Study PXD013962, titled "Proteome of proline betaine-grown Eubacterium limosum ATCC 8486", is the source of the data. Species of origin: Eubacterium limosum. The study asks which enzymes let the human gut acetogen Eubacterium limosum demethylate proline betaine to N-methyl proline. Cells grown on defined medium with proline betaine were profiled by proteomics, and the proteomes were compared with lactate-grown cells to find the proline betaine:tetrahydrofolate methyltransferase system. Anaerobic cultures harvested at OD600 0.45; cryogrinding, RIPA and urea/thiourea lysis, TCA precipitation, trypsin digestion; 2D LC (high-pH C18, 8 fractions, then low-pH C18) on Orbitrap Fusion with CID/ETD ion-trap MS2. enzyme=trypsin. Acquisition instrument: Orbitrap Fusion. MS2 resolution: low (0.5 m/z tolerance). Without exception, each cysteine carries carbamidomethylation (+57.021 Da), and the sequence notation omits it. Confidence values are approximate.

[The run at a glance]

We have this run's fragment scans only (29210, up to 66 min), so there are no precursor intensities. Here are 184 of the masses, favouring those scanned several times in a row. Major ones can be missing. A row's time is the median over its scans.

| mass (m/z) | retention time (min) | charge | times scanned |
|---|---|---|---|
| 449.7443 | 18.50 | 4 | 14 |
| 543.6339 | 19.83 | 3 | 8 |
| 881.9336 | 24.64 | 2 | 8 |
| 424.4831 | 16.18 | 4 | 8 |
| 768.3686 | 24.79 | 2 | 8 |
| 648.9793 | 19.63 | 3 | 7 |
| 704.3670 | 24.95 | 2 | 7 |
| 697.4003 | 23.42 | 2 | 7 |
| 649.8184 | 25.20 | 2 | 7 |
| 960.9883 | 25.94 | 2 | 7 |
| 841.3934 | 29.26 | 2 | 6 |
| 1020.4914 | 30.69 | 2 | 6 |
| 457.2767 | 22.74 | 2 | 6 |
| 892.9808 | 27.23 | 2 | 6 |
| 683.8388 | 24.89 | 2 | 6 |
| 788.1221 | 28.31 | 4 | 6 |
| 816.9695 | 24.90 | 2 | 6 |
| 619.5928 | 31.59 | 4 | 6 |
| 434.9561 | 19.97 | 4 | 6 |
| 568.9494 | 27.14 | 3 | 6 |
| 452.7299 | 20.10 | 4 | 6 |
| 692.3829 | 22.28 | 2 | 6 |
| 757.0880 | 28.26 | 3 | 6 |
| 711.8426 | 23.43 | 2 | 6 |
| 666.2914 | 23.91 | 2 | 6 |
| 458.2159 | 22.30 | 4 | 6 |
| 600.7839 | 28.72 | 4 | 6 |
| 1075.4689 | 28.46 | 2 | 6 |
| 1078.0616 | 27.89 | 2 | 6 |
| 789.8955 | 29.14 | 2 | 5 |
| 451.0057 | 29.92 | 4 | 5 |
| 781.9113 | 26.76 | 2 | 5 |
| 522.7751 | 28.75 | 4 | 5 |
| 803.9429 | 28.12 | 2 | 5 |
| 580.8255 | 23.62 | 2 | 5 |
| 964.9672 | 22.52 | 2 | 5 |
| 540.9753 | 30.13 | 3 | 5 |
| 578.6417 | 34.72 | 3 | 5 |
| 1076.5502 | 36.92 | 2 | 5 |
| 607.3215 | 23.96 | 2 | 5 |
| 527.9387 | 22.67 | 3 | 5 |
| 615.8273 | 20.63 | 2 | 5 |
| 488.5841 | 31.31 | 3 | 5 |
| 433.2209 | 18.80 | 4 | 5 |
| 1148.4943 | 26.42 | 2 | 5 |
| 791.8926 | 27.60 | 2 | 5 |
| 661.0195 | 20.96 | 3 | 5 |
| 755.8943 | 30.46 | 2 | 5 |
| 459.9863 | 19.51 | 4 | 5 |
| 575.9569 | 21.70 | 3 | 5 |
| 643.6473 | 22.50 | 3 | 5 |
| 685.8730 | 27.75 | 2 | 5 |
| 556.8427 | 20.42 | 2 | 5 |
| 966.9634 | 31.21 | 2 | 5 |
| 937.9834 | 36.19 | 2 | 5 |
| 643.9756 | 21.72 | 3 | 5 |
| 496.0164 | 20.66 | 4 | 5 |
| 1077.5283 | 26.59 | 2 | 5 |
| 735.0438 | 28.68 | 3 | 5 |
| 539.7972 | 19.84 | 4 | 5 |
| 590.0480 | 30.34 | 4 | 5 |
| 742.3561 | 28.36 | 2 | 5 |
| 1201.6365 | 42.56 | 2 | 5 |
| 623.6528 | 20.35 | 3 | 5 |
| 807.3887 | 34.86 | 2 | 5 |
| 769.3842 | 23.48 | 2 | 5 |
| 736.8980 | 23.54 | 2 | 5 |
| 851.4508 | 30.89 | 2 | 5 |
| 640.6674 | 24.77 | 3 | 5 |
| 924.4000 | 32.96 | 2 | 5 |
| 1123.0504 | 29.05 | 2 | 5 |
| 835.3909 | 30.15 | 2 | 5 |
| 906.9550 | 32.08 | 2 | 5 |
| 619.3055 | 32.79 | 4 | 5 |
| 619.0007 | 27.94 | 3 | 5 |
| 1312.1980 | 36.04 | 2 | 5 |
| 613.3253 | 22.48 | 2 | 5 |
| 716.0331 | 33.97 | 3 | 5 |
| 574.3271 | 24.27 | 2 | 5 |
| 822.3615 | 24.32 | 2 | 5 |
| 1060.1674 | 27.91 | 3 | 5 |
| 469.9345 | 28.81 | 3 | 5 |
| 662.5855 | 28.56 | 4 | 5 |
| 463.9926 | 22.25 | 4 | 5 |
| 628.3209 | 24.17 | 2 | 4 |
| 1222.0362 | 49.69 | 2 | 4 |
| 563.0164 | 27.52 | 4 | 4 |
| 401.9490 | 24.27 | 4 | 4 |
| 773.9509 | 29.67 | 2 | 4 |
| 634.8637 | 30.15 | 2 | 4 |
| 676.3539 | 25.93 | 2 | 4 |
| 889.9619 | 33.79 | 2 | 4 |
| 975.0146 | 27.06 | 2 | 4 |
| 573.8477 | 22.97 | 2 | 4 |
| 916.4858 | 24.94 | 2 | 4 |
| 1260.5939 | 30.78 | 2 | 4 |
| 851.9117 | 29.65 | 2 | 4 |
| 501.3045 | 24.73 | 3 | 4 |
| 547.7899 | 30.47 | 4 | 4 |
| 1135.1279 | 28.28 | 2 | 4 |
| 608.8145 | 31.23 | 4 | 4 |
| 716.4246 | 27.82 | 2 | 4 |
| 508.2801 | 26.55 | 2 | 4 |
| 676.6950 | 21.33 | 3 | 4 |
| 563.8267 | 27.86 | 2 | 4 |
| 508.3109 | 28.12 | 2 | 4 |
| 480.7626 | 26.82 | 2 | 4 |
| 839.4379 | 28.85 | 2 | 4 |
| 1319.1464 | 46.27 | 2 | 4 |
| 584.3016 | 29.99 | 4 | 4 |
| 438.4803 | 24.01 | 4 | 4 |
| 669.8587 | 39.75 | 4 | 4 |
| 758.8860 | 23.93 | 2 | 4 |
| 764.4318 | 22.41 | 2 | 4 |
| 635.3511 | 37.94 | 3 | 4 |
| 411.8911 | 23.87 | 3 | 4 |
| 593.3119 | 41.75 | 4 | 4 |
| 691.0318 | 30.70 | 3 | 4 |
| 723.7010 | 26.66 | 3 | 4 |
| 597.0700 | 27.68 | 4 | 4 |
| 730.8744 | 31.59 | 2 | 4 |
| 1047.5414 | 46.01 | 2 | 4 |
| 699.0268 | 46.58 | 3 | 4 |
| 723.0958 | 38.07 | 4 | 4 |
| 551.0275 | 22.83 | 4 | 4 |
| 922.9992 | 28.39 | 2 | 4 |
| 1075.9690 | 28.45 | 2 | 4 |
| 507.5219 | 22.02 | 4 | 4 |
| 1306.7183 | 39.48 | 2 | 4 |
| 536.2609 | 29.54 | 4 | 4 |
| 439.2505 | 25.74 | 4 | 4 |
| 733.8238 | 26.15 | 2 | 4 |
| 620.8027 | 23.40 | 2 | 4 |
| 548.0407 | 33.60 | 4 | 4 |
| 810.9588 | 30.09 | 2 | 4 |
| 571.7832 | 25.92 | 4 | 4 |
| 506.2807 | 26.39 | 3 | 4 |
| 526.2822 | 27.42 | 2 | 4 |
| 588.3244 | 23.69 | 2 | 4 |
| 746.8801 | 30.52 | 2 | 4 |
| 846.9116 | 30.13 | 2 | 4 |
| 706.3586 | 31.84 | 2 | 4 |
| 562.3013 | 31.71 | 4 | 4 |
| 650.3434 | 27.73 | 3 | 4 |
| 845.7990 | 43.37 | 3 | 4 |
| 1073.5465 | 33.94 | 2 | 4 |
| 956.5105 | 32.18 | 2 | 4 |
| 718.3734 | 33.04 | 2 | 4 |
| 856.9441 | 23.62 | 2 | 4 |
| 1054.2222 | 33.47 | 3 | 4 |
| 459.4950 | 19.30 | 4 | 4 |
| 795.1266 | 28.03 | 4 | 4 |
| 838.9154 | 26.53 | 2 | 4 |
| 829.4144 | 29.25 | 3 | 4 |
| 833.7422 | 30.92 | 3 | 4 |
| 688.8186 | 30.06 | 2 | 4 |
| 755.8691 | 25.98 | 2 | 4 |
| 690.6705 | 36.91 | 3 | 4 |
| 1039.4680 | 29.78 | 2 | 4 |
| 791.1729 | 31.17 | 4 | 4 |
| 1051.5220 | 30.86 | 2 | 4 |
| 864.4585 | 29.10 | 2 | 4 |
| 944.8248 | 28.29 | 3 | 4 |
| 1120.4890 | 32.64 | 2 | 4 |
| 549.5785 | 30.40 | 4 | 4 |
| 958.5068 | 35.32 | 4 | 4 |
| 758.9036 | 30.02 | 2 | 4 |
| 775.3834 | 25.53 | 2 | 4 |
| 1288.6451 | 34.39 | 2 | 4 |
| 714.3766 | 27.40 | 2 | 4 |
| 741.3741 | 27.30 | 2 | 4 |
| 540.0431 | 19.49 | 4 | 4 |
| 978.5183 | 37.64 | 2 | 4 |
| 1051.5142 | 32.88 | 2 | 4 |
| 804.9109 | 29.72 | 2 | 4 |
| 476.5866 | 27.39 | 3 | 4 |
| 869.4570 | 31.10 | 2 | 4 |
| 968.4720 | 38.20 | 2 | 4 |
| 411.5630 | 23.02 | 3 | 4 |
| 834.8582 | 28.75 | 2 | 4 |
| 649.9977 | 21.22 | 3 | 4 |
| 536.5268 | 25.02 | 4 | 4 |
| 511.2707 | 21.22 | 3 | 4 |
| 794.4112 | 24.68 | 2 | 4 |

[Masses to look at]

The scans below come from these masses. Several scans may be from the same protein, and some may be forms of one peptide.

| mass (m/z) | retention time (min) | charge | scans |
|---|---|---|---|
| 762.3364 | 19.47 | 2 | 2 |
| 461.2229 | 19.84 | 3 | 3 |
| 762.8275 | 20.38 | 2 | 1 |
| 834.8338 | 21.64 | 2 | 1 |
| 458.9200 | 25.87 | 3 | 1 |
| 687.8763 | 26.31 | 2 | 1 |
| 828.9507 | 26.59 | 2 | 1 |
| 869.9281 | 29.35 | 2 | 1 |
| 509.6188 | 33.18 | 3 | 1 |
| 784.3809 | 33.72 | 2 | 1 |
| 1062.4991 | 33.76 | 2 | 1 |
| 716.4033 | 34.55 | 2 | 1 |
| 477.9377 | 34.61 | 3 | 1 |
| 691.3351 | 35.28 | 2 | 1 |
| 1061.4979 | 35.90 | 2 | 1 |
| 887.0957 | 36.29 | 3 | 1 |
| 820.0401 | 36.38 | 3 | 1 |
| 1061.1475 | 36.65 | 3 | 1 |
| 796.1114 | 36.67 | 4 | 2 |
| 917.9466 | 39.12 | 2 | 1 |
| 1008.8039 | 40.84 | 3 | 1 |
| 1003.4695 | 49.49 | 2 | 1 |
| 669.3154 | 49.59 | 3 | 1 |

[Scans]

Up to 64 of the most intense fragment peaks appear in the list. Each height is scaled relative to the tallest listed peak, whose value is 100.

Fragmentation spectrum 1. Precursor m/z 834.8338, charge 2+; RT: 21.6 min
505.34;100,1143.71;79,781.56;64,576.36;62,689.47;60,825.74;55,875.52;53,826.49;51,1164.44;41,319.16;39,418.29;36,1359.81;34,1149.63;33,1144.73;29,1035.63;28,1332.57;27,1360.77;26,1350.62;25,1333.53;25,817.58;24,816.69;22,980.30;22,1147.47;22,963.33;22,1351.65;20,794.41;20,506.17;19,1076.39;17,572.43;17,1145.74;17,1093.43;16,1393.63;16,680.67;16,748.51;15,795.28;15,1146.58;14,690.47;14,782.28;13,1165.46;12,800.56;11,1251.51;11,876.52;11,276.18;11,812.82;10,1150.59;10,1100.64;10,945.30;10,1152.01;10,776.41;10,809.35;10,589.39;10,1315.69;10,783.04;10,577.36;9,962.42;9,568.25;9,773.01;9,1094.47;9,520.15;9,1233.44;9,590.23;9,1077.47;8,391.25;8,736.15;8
Putative peptide: CDDENCGELASVGSR (confidence 0.99)
Matched peaks: 276.18 (b2) | 319.16 (y3) | 391.25 (b3) | 418.29 (y4) | 505.34 (y5) | 506.17 (y5 13C) | 520.15 (b4) | 576.36 (y6) | 577.36 (y6 13C) | 689.47 (y7) | 690.47 (y7 13C) | 794.41 (b6) | 825.74 (prec-H2O²⁺) | 875.52 (y9) | 876.52 (y9 13C) | 963.33 (b8-NH3) | 980.30 (b8) | 1035.63 (y10) | 1076.39 (b9-NH3) | 1077.47 (b9-NH3 13C) | 1093.43 (b9) | 1094.47 (b9 13C) | 1147.47 (b10-NH3) | 1149.63 (y11) | 1150.59 (y11 13C) | 1164.44 (b10) | 1165.46 (b10 13C) | 1233.44 (b11-H2O) | 1251.51 (b11) | 1332.57 (b12-H2O) | 1350.62 (b12) | 1351.65 (b12 13C) | 1393.63 (y13)

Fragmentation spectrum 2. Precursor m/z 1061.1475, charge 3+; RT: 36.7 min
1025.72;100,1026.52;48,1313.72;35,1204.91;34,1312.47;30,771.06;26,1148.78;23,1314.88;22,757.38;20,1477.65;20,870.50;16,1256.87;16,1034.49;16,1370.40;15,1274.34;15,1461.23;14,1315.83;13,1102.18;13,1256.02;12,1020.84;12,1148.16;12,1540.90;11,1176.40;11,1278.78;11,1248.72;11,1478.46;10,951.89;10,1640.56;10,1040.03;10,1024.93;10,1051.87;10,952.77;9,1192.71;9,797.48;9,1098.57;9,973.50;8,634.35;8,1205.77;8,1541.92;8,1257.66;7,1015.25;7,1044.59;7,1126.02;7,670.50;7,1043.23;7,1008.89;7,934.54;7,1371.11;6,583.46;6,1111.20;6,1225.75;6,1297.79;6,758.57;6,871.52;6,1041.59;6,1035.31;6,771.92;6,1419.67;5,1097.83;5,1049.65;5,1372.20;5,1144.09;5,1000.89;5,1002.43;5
Putative peptide: VKDVIDCWFDSGSMPFAQYHYPFENK via the M+1 peak (confidence 0.90)
Matched peaks: 634.35 (y5) | 670.50 (b6) | 771.06 (y12²⁺) | 797.48 (y6) | 934.54 (y7) | 951.89 (y16²⁺) | 1176.40 (y19²⁺) | 1192.71 (b20²⁺) | 1225.75 (y9) | 1256.02 (y20²⁺) | 1274.34 (b21²⁺) | 1313.72 (y21²⁺) | 1370.40 (y22²⁺) | 1419.67 (y23²⁺) | 1540.90 (y12) | 1541.92 (y12 13C) | 1640.56 (b14)

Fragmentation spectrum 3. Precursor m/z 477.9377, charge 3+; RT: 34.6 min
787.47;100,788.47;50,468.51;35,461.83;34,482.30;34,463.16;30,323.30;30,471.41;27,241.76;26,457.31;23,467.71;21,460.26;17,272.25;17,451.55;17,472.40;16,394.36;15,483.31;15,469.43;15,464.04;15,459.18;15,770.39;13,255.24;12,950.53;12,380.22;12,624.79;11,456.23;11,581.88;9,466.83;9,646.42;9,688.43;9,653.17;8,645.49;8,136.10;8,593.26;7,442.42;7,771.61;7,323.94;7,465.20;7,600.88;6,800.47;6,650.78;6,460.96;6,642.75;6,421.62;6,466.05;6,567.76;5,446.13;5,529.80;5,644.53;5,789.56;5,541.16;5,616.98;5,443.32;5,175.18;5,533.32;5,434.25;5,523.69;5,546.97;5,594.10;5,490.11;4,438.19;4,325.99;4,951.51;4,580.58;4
Putative peptide: LALFENVYPIPR (confidence 0.99)
Matched peaks: 136.10 (imm(Y)) | 175.18 (y1) | 241.76 (y4²⁺) | 255.24 (y2-NH3) | 272.25 (y2) | 323.30 (y5²⁺) | 394.36 (b7²⁺) | 466.83 (b8-H2O²⁺) | 482.30 (y4) | 483.31 (y4 13C) | 567.76 (y9²⁺) | 624.79 (y10²⁺) | 645.49 (y5) | 688.43 (b6) | 787.47 (b7) | 788.47 (b7 13C) | 950.53 (b8) | 951.51 (b8 13C)

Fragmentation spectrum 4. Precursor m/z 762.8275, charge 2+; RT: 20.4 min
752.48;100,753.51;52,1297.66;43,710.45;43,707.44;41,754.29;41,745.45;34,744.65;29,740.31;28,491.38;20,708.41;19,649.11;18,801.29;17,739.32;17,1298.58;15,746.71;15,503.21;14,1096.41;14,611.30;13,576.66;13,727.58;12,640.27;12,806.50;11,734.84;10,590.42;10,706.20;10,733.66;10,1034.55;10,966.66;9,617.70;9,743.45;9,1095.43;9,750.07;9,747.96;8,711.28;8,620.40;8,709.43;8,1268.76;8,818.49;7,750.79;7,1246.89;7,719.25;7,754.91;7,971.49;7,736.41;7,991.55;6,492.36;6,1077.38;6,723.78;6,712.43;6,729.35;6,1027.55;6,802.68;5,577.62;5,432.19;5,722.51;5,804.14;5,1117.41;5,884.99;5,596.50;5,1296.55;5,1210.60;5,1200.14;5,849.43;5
Putative peptide: NLSN(deam)ECVSETENK (confidence 0.95)
Matched peaks: 491.38 (y4) | 492.36 (y4 13C) | 620.40 (y5) | 706.20 (y12²⁺) | 707.44 (y6) | 708.41 (y6 13C) | 719.25 (b6) | 801.29 (b7-NH3) | 806.50 (y7) | 818.49 (b7) | 966.66 (y8) | 1034.55 (b9) | 1095.43 (y9) | 1117.41 (b10-H2O) | 1210.60 (y10) | 1297.66 (y11) | 1298.58 (y11 13C)

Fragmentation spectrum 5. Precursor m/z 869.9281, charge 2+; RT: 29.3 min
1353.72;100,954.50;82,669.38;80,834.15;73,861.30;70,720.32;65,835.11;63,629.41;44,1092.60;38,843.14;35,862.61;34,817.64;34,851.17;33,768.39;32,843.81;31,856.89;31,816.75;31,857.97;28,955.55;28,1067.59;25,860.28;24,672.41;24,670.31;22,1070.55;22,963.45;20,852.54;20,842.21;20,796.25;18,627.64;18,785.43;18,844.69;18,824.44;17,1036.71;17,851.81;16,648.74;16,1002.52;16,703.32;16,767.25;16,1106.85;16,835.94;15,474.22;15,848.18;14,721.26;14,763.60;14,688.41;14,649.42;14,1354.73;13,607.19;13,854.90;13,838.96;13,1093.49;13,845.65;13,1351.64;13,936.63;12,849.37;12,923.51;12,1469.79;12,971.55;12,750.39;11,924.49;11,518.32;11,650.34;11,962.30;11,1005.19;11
Putative peptide: NVTEDLIWVGANDHR (confidence 0.90)
Matched peaks: 669.38 (y6) | 670.31 (y6 13C) | 672.41 (b6) | 750.39 (y7-H2O) | 763.60 (y13²⁺) | 768.39 (y7) | 785.43 (b7) | 861.30 (prec-H2O²⁺) | 954.50 (y8) | 955.55 (y8 13C) | 971.55 (b8) | 1067.59 (y9) | 1070.55 (b9)

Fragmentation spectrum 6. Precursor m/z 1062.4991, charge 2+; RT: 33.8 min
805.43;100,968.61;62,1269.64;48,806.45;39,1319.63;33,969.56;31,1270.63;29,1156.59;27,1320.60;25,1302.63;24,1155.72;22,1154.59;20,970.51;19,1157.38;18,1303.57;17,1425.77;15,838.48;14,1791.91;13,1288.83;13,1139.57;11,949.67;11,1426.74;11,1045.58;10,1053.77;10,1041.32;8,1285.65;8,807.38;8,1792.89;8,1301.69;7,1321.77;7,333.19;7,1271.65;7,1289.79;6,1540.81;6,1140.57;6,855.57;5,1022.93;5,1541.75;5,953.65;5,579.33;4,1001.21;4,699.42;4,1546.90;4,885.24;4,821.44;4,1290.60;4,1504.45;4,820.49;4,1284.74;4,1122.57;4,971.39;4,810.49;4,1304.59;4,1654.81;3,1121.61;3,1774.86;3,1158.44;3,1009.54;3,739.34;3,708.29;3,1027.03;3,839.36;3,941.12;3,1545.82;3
Putative peptide: LIENNDGVDWYPEFVGEK (confidence 0.99)
Matched peaks: 333.19 (y3) | 579.33 (y5) | 699.42 (b6) | 708.29 (y6) | 739.34 (b7-NH3) | 805.43 (y7) | 806.45 (y7 13C) | 838.48 (b8-NH3) | 839.36 (b8-NH3 13C) | 855.57 (b8) | 949.67 (y16²⁺) | 968.61 (y8) | 969.56 (y8 13C) | 970.51 (b9) | 971.39 (b9 13C) | 1053.77 (prec-H2O²⁺) | 1139.57 (b10-NH3) | 1140.57 (b10-NH3 13C) | 1154.59 (y9) | 1156.59 (b10) | 1269.64 (y10) | 1270.63 (y10 13C) | 1301.69 (b11-H2O) | 1302.63 (b11-NH3) | 1303.57 (b11-NH3 13C) | 1319.63 (b11) | 1320.60 (b11 13C) | 1425.77 (y12) | 1426.74 (y12 13C) | 1540.81 (y13) | 1541.75 (y13 13C) | 1545.82 (b13) | 1654.81 (y14) | 1774.86 (b15-NH3) | 1791.91 (b15) | 1792.89 (b15 13C)

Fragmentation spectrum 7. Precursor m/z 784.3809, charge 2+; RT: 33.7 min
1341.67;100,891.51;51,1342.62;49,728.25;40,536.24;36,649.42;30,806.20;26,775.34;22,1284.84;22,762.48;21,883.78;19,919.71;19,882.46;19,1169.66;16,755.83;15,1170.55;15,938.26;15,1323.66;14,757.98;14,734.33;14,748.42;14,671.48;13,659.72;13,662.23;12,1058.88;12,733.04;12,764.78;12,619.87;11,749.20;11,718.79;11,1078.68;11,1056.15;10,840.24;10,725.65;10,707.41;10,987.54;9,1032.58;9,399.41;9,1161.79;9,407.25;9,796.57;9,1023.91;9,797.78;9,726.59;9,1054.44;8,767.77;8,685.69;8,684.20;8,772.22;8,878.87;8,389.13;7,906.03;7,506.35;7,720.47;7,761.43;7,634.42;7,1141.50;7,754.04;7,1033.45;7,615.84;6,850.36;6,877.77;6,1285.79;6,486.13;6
Putative peptide: LLGDDYEIIEEMK (confidence 0.99)
Matched peaks: 389.13 (y3-H2O) | 399.41 (b4) | 407.25 (y3) | 536.24 (y4) | 649.42 (y5) | 671.48 (y11²⁺) | 728.25 (y12²⁺) | 762.48 (y6) | 775.34 (prec-H2O²⁺) | 891.51 (y7) | 1032.58 (b9) | 1033.45 (b9 13C) | 1054.44 (y8) | 1161.79 (b10) | 1169.66 (y9) | 1323.66 (y11-H2O) | 1341.67 (y11) | 1342.62 (y11 13C)

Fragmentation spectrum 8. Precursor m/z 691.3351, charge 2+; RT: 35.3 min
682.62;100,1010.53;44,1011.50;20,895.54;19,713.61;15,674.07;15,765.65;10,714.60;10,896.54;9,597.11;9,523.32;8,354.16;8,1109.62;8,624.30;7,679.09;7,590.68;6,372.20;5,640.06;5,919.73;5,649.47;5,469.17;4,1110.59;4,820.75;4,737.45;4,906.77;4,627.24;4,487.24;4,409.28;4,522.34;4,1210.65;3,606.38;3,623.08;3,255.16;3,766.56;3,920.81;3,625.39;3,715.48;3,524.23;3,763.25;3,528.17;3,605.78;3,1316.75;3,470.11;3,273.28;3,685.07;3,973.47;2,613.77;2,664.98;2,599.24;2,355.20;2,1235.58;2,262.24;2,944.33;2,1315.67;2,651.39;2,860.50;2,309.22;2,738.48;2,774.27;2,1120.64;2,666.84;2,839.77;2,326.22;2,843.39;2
Putative peptide: GNTVDPFELFDK (confidence 0.99)
Matched peaks: 255.16 (b3-H2O) | 262.24 (y2) | 273.28 (b3) | 354.16 (b4-H2O) | 372.20 (b4) | 409.28 (y3) | 469.17 (b5-H2O) | 487.24 (b5) | 522.34 (y4) | 597.11 (y10-H2O²⁺) | 651.39 (y5) | 682.62 (prec-H2O²⁺) | 713.61 (b7-H2O) | 843.39 (b8-NH3) | 860.50 (b8) | 895.54 (y7) | 896.54 (y7 13C) | 973.47 (b9) | 1010.53 (y8) | 1011.50 (y8 13C) | 1109.62 (y9) | 1110.59 (y9 13C) | 1120.64 (b10) | 1210.65 (y10) | 1235.58 (b11)

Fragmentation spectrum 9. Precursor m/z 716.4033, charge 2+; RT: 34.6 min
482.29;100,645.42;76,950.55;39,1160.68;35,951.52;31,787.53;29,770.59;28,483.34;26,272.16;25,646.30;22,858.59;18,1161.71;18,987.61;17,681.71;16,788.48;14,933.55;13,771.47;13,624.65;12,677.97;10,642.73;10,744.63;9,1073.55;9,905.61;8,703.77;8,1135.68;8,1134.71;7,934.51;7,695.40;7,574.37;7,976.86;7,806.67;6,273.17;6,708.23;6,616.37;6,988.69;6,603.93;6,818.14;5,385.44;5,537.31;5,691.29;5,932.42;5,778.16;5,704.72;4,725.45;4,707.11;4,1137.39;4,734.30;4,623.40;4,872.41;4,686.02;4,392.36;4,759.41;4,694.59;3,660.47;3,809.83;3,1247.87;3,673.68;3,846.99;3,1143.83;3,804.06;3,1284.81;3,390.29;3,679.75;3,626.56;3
Same neutral mass as scan 3, in a different charge state and at about the same time. Shared peaks include scan 3's b7, b8, y2, y4, y5 and y10²⁺.
Putative peptide: LALFENVYPIPR (confidence 0.99)
Matched peaks: 272.16 (y2) | 385.44 (y3) | 482.29 (y4) | 483.34 (y4 13C) | 574.37 (b5) | 624.65 (y10²⁺) | 645.42 (y5) | 646.30 (y5 13C) | 744.63 (y6) | 770.59 (b7-NH3) | 771.47 (b7-NH3 13C) | 787.53 (b7) | 788.48 (b7 13C) | 858.59 (y7) | 932.42 (b8-H2O) | 933.55 (b8-NH3) | 934.51 (b8-NH3 13C) | 950.55 (b8) | 987.61 (y8) | 988.69 (y8 13C) | 1134.71 (y9) | 1160.68 (b10) | 1161.71 (b10 13C) | 1247.87 (y10)

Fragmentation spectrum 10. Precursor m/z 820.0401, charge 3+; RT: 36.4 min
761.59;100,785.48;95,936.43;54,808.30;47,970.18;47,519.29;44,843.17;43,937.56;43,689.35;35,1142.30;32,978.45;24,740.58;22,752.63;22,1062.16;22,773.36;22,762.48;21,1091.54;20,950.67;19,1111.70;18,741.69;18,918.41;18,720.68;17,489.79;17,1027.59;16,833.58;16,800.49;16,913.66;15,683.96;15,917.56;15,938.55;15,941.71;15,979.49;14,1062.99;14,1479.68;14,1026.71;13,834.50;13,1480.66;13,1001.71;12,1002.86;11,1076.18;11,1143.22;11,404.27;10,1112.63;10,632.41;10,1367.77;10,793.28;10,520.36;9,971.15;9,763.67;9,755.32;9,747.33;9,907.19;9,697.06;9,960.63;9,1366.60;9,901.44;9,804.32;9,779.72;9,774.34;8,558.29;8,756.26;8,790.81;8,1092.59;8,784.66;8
Putative peptide: ELWESQYPADFICEGIDQTR via the M+1 peak (confidence 0.99)
Matched peaks: 404.27 (y3) | 489.79 (y8²⁺) | 519.29 (y4) | 520.36 (y4 13C) | 558.29 (b4) | 632.41 (y5) | 683.96 (b11²⁺) | 689.35 (y6) | 740.58 (b12²⁺) | 755.32 (b6-H2O) | 761.59 (y13²⁺) | 773.36 (b6) | 774.34 (b6 13C) | 843.17 (y14²⁺) | 907.19 (y15²⁺) | 913.66 (b15²⁺) | 918.41 (b7-H2O) | 936.43 (b7) | 950.67 (y16²⁺) | 970.18 (b16²⁺) | 978.45 (y8) | 979.49 (y8 13C) | 1027.59 (b17²⁺) | 1091.54 (y9) | 1092.59 (y9 13C) | 1142.30 (b19²⁺) | 1366.60 (b11) | 1479.68 (b12) | 1480.66 (b12 13C)

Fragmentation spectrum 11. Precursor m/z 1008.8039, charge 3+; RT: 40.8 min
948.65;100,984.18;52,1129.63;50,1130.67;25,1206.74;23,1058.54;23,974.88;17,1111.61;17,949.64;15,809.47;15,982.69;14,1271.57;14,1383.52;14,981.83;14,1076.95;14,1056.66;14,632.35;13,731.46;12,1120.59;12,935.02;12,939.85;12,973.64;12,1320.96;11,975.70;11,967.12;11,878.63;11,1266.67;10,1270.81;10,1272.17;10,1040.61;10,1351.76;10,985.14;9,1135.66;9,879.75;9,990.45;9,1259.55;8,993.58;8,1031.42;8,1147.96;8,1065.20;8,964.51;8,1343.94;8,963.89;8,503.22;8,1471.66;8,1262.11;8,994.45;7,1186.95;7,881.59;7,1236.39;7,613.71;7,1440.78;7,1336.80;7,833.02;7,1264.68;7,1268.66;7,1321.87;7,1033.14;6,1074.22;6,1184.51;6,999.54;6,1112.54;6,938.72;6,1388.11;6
Putative peptide: TVAIVEN(deam)GSWAPCSGDLMQEFVENELK (confidence 0.90)
Matched peaks: 503.22 (y4) | 632.35 (y5) | 731.46 (y6) | 878.63 (y7) | 948.65 (y16²⁺) | 984.18 (y17²⁺) | 990.45 (y8-NH3) | 1040.61 (b10-H2O) | 1058.54 (b10) | 1065.20 (b20-H2O²⁺) | 1074.22 (b20²⁺) | 1076.95 (y18²⁺) | 1111.61 (b11-H2O or y19-H2O²⁺) | 1120.59 (y19²⁺) | 1129.63 (b11) | 1130.67 (b11 13C) | 1135.66 (y9) | 1147.96 (b21²⁺) | 1206.74 (y21²⁺) | 1266.67 (y10) | 1320.96 (y23²⁺) | 1383.52 (b25²⁺)

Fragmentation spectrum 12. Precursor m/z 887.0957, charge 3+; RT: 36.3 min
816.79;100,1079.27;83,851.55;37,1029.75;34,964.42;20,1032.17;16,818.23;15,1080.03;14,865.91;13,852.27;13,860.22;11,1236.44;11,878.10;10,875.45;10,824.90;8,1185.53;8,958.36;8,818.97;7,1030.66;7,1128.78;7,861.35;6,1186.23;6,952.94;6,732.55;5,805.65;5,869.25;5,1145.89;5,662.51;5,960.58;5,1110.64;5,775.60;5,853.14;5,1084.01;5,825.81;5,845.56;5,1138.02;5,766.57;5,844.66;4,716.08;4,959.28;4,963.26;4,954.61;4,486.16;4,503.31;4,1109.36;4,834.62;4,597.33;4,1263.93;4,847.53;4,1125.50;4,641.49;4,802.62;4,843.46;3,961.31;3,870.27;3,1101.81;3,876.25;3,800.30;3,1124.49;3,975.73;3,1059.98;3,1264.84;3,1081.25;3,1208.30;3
Putative peptide: GMTNVVMYDVSSTHVSQLISESFK (confidence 0.90)
Matched peaks: 503.31 (b5) | 597.33 (y5) | 775.60 (y14²⁺) | 824.90 (y15²⁺) | 964.42 (y17²⁺) | 1029.75 (y18²⁺) | 1032.17 (b19²⁺) | 1079.27 (y19²⁺) | 1110.64 (b10) | 1128.78 (y20²⁺) | 1236.44 (y22²⁺)

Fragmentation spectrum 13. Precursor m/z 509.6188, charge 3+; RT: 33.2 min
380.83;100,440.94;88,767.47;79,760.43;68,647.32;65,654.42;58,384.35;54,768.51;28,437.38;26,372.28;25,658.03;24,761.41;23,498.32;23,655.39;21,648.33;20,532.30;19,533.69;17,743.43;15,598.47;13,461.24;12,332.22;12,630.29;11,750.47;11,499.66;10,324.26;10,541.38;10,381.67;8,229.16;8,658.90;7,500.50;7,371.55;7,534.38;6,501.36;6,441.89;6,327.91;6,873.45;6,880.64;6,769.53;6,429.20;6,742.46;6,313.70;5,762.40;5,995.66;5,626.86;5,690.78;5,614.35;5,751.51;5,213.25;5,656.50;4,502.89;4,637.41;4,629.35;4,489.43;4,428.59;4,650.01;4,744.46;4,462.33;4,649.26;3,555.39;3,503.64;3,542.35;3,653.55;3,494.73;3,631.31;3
Putative peptide: VLVNDLILDAEGQK (confidence 0.99)
Matched peaks: 213.25 (b2) | 324.26 (y6²⁺) | 332.22 (y3) | 380.83 (y7²⁺) | 384.35 (b7²⁺) | 437.38 (y8²⁺) | 440.94 (b8²⁺) | 461.24 (y4) | 462.33 (y4 13C) | 498.32 (b9²⁺) | 532.30 (y5) | 533.69 (b10²⁺) | 541.38 (b5) | 598.47 (b11²⁺) | 626.86 (b12²⁺) | 629.35 (y6-H2O) | 630.29 (y6-NH3) | 631.31 (y6-NH3 13C) | 637.41 (b6-NH3) | 647.32 (y6) | 648.33 (y6 13C) | 654.42 (b6) | 655.39 (b6 13C) | 658.03 (y12²⁺) | 750.47 (b7-NH3) | 751.51 (b7-NH3 13C) | 760.43 (y7) | 761.41 (y7 13C) | 767.47 (b7) | 768.51 (b7 13C) | 873.45 (y8) | 880.64 (b8) | 995.66 (b9)

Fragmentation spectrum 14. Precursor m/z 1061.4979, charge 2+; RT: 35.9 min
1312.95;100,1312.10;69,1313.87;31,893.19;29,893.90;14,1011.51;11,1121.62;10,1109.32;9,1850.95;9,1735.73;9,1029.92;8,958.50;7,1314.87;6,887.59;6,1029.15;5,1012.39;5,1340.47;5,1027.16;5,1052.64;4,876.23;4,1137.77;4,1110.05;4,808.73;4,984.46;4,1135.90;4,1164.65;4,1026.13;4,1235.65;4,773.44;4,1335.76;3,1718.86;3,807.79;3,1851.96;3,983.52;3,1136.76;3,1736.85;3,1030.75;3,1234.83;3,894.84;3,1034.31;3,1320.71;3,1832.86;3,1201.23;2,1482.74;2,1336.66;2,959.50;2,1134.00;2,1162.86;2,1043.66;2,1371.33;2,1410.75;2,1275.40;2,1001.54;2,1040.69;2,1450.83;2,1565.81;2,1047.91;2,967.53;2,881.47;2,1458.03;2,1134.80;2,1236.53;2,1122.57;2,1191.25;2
Putative peptide: NTYNFFTLYANTDGIDPR (confidence 0.90)
Matched peaks: 773.44 (y7) | 887.59 (y8) | 958.50 (y9) | 959.50 (y9 13C) | 983.52 (b8-H2O) | 984.46 (b8-NH3) | 1001.54 (b8) | 1052.64 (prec-H2O²⁺) | 1121.62 (y10) | 1122.57 (y10 13C) | 1164.65 (b9) | 1234.83 (y11) | 1235.65 (b10) | 1236.53 (b10 13C) | 1335.76 (y12) | 1336.66 (y12 13C) | 1450.83 (b12) | 1482.74 (y13) | 1565.81 (b13) | 1718.86 (b15-NH3) | 1735.73 (b15) | 1736.85 (b15 13C) | 1832.86 (b16-H2O) | 1850.95 (b16) | 1851.96 (b16 13C)

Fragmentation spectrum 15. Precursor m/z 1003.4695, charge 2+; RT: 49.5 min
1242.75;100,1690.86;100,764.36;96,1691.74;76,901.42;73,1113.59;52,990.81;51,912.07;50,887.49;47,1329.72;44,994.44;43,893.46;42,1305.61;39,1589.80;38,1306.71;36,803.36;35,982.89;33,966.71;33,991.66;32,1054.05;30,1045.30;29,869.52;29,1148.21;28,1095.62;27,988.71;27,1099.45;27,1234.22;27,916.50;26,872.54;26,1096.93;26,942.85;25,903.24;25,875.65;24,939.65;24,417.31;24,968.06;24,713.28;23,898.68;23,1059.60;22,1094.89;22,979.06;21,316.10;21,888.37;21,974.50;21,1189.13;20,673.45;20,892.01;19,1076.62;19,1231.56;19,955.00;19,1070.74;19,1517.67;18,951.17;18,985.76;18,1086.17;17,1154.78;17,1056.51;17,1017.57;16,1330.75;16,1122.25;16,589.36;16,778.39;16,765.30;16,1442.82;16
Putative peptide: ELDMLVDAILESMETPEA (confidence 0.90)
Matched peaks: 316.10 (y3) | 417.31 (y4) | 673.45 (a6) | 764.36 (y7) | 765.30 (y7 13C) | 869.52 (b8-H2O) | 887.49 (b8) | 888.37 (b8 13C) | 893.46 (y8) | 994.44 (prec-H2O²⁺) | 1095.62 (b10-H2O) | 1113.59 (b10) | 1242.75 (b11) | 1305.61 (y12) | 1306.71 (y12 13C) | 1329.72 (b12) | 1330.75 (b12 13C) | 1442.82 (b13-H2O) | 1517.67 (y14) | 1589.80 (b14) | 1690.86 (b15) | 1691.74 (b15 13C)

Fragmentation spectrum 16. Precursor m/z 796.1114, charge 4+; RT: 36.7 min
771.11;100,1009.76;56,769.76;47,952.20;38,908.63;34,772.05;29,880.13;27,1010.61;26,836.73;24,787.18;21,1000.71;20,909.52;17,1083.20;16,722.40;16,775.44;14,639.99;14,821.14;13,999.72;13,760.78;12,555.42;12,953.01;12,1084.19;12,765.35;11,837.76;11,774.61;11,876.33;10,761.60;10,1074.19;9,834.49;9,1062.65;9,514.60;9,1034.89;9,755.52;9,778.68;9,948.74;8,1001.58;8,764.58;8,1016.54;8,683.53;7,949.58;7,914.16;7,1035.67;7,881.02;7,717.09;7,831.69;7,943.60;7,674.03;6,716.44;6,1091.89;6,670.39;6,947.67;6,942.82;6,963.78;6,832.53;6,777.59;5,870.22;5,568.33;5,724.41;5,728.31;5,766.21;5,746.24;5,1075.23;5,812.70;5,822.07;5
Putative peptide: VKDVIDCWFDSGSMPFAQYHYPFENK via the M+1 peak (confidence 0.90)
Matched peaks: 555.42 (b5) | 639.99 (b10²⁺) | 670.39 (b6) | 722.40 (y11²⁺ or y18³⁺) | 755.52 (b13²⁺) | 771.11 (y12²⁺) | 821.14 (b14²⁺) | 836.73 (y13²⁺) | 880.13 (y14²⁺) | 908.63 (y15²⁺) | 952.20 (y16²⁺) | 1009.76 (y17²⁺) | 1016.54 (b8) | 1083.20 (y18²⁺)

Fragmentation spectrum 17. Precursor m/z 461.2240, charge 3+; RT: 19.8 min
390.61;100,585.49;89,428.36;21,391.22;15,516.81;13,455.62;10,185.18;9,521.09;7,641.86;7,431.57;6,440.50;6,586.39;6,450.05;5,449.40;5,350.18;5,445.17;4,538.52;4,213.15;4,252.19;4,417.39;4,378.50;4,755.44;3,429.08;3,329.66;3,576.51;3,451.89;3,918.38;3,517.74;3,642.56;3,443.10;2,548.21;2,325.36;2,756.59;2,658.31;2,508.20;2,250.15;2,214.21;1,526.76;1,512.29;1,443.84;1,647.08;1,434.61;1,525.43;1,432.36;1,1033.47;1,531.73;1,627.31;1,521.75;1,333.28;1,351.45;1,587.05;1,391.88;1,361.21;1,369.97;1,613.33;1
Putative peptide: VLHNYPHCWR (confidence 0.99)
Matched peaks: 185.18 (a2) | 213.15 (b2) | 329.66 (y4²⁺) | 350.18 (b3) | 378.50 (y5²⁺) | 390.61 (y8³⁺) | 428.36 (y9³⁺) | 455.62 (prec-H2O³⁺) | 516.81 (y7²⁺) | 521.09 (y3) | 585.49 (y8²⁺) | 641.86 (y9²⁺) | 755.44 (y5) | 756.59 (y5 13C) | 918.38 (y6)

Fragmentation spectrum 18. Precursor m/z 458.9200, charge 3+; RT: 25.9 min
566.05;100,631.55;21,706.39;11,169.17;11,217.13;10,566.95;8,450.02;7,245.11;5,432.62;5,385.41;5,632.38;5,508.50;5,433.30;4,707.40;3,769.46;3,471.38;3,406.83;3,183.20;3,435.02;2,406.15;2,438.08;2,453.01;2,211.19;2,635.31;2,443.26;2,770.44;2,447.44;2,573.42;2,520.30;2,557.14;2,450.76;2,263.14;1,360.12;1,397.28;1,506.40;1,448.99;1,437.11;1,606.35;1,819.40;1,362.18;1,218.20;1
Putative peptide: LMDFVPVSPNKK (confidence 0.99)
Matched peaks: 217.13 (a2) | 245.11 (b2) | 385.41 (y7²⁺) | 435.02 (y8²⁺) | 453.01 (prec-H2O³⁺) | 508.50 (y9²⁺) | 566.05 (y10²⁺) | 631.55 (y11²⁺) | 769.46 (y7) | 770.44 (y7 13C)

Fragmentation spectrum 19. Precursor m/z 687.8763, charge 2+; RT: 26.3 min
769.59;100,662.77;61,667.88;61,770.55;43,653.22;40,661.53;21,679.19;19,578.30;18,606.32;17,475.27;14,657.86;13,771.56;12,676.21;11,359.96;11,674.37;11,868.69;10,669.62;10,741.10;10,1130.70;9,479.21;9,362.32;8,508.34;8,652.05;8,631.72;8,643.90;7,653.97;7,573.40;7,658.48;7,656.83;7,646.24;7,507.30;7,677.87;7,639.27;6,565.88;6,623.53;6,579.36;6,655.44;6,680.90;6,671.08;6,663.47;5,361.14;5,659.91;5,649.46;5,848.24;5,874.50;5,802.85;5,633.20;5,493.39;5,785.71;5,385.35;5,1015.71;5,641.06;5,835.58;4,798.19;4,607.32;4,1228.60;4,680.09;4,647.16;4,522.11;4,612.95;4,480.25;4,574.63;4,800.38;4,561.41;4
The same neutral mass as scan 18, at another charge and at about the same time. Shared peaks include that scan's y7, y7²⁺, y9²⁺ and y10²⁺.
Putative peptide: LMDFVPVSPNKK (confidence 0.99)
Matched peaks: 359.96 (b3) | 385.35 (y7²⁺) | 479.21 (a4) | 507.30 (b4) | 508.34 (y9²⁺) | 565.88 (y10²⁺) | 573.40 (y5) | 578.30 (a5) | 606.32 (b5) | 607.32 (b5 13C) | 655.44 (y6-NH3) | 679.19 (prec-H2O²⁺) | 769.59 (y7) | 770.55 (y7 13C) | 868.69 (y8) | 1015.71 (y9) | 1130.70 (y10) | 1228.60 (b11)

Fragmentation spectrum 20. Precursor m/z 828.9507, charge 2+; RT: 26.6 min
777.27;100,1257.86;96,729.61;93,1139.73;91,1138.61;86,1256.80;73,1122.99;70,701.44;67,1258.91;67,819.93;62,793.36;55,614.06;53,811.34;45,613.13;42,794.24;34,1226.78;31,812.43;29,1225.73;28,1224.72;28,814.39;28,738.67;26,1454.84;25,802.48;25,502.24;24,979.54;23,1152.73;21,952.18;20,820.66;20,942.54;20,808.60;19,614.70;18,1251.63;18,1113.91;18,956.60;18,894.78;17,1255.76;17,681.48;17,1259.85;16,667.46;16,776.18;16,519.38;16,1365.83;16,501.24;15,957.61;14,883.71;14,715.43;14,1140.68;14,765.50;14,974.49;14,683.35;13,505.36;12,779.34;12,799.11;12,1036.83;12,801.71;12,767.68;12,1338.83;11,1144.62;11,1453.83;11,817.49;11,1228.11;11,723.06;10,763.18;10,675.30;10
Putative peptide: KYNLPVLQPVGEDGK (confidence 0.99)
Matched peaks: 501.24 (b4-H2O) | 502.24 (b4-NH3) | 505.36 (y5) | 519.38 (b4) | 683.35 (y7-H2O or y13²⁺) | 701.44 (y7) | 715.43 (b6) | 819.93 (prec-H2O²⁺) | 942.54 (y9) | 956.60 (b8) | 1138.61 (y11) | 1152.73 (b10) | 1251.63 (y12) | 1338.83 (b12) | 1365.83 (y13) | 1453.83 (b13)

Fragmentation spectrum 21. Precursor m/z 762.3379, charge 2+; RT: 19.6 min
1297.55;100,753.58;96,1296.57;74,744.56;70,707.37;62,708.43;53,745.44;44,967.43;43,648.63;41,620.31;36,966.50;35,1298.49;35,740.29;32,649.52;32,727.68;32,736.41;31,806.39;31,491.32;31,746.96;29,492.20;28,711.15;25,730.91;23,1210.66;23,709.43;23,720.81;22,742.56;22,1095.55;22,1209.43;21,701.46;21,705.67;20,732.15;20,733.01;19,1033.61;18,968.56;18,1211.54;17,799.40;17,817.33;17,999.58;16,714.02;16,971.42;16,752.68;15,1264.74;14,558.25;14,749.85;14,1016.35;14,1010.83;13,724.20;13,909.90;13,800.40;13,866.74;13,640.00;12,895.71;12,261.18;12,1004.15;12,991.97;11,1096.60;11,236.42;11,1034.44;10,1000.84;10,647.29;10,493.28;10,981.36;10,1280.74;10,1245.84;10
Relative to scan 4, this peptide measures about 0.98 Da lighter. Recurring here: that scan's y4, y5, y6, y7, y8 and y9.
Putative peptide: NLSNECVSETENK (confidence 0.99)
Matched peaks: 261.18 (y2) | 491.32 (y4) | 558.25 (b5) | 620.31 (y5) | 707.37 (y6) | 753.58 (prec-H2O²⁺) | 799.40 (b7-H2O) | 806.39 (y7) | 817.33 (b7) | 966.50 (y8) | 1016.35 (b9-NH3) | 1033.61 (b9) | 1034.44 (b9 13C) | 1095.55 (y9) | 1096.60 (y9 13C) | 1209.43 (y10) | 1296.57 (y11)

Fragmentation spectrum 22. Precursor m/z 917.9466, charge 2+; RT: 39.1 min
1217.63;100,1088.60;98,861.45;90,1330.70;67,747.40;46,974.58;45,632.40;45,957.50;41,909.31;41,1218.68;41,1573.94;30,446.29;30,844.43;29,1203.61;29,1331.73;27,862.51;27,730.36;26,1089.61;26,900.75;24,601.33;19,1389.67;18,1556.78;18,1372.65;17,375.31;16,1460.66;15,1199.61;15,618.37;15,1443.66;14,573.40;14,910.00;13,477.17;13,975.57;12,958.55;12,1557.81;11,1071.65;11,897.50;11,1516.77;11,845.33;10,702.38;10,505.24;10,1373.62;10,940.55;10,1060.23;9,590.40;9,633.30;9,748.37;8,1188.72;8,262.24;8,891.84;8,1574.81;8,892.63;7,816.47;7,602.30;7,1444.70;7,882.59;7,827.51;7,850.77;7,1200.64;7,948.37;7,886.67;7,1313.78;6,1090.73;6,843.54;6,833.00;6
Putative peptide: FGNWLENLNDWAISR (confidence 0.99)
Matched peaks: 262.24 (y2) | 375.31 (y3) | 446.29 (y4) | 477.17 (a4) | 505.24 (b4) | 590.40 (a5) | 601.33 (b5-NH3) | 602.30 (b5-NH3 13C) | 618.37 (b5) | 632.40 (y5) | 633.30 (y5 13C) | 730.36 (b6-NH3 or y6-NH3) | 747.40 (y6 or b6) | 861.45 (y7) | 862.51 (y7 13C) | 909.31 (prec-H2O²⁺) | 957.50 (b8-NH3 or y8-NH3) | 974.58 (y8) | 975.57 (y8 13C) | 1071.65 (y9-NH3 or b9-NH3) | 1088.60 (y9) | 1089.61 (y9 13C) | 1199.61 (y10-H2O) | 1203.61 (b10) | 1217.63 (y10) | 1218.68 (y10 13C) | 1313.78 (y11-NH3) | 1330.70 (y11) | 1331.73 (y11 13C) | 1372.65 (b11-NH3) | 1373.62 (b11-NH3 13C) | 1389.67 (b11) | 1443.66 (b12-NH3) | 1444.70 (b12-NH3 13C) | 1460.66 (b12) | 1516.77 (y12) | 1556.78 (b13-NH3) | 1557.81 (b13-NH3 13C) | 1573.94 (b13) | 1574.81 (b13 13C)

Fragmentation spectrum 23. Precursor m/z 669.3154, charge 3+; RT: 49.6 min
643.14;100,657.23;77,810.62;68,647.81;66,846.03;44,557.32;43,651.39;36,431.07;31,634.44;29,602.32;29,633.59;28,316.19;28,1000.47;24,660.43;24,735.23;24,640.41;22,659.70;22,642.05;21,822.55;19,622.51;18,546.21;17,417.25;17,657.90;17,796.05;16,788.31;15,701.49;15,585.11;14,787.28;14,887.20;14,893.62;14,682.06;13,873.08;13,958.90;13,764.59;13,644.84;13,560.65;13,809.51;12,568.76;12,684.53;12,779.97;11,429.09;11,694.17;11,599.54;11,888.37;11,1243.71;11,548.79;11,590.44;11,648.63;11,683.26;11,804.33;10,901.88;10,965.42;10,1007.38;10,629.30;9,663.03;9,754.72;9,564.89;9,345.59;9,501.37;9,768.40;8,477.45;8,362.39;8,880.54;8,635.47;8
Putative peptide: ELDMLVDAILESMETPEA (confidence 0.90)
Matched peaks: 316.19 (y3) | 417.25 (y4) | 546.21 (y5) | 557.32 (b10²⁺) | 602.32 (b5) | 701.49 (b6) | 846.03 (b15²⁺) | 958.90 (b17²⁺) | 1000.47 (b9)

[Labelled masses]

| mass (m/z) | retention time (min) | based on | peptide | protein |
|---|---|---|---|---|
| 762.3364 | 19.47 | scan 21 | NLSNECVSETENK | ileS |
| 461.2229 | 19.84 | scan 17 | VLHNYPHCWR | ileS |
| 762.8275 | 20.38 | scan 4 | NLSN(deam)ECVSETENK | ileS |
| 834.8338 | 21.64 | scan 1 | CDDENCGELASVGSR | ileS |
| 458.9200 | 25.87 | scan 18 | LMDFVPVSPNKK | ileS |
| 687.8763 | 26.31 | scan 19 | LMDFVPVSPNKK | ileS |
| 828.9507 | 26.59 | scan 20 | KYNLPVLQPVGEDGK | ileS |
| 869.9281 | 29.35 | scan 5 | NVTEDLIWVGANDHR | FprA family A-type flavoprotein (A0AAC9QWE3) |
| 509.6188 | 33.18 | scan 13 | VLVNDLILDAEGQK | ileS |
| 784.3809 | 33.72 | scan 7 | LLGDDYEIIEEMK | ileS |
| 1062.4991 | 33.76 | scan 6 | LIENNDGVDWYPEFVGEK | ileS |
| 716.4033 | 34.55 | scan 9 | LALFENVYPIPR | FprA family A-type flavoprotein (A0AAC9QWE3) |
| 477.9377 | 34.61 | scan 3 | LALFENVYPIPR | FprA family A-type flavoprotein (A0AAC9QWE3) |
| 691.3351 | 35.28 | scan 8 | GNTVDPFELFDK | ileS |
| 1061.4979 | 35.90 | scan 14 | NTYNFFTLYANTDGIDPR | ileS |
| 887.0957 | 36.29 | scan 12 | GMTNVVMYDVSSTHVSQLISESFK | FprA family A-type flavoprotein (A0AAC9QWE3) |
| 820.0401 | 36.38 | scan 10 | ELWESQYPADFICEGIDQTR via the M+1 peak | ileS |
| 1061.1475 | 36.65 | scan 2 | VKDVIDCWFDSGSMPFAQYHYPFENK via the M+1 peak | ileS |
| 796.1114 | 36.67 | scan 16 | VKDVIDCWFDSGSMPFAQYHYPFENK via the M+1 peak | ileS |
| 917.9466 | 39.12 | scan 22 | FGNWLENLNDWAISR | ileS |
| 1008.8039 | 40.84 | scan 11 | TVAIVEN(deam)GSWAPCSGDLMQEFVENELK | FprA family A-type flavoprotein (A0AAC9QWE3) |
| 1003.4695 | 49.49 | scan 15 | ELDMLVDAILESMETPEA | FprA family A-type flavoprotein (A0AAC9QWE3) |
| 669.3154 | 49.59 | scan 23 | ELDMLVDAILESMETPEA | FprA family A-type flavoprotein (A0AAC9QWE3) |

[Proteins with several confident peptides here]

- Scans 1, 2, 4, 6, 7, 8, 10, 13, 14, 16, 17, 18, 19, 20, 21 and 22: 13 peptides of Isoleucine--tRNA ligase (ileS, A0AAC9W1N0). These scans cover residues 6-18, 264-276, 288-299, 334-348, 384-393, 417-434, 436-450, 463-477, 516-561, 583-596, 602-613 and 653-670 of its 1039 residues.
- Scans 3, 5, 9, 11, 12, 15 and 23: 5 peptides of FprA family A-type flavoprotein (B2M23_14785, A0AAC9QWE3). These scans cover residues 6-32, 284-307, 342-368 and 390-407 of its 407 residues.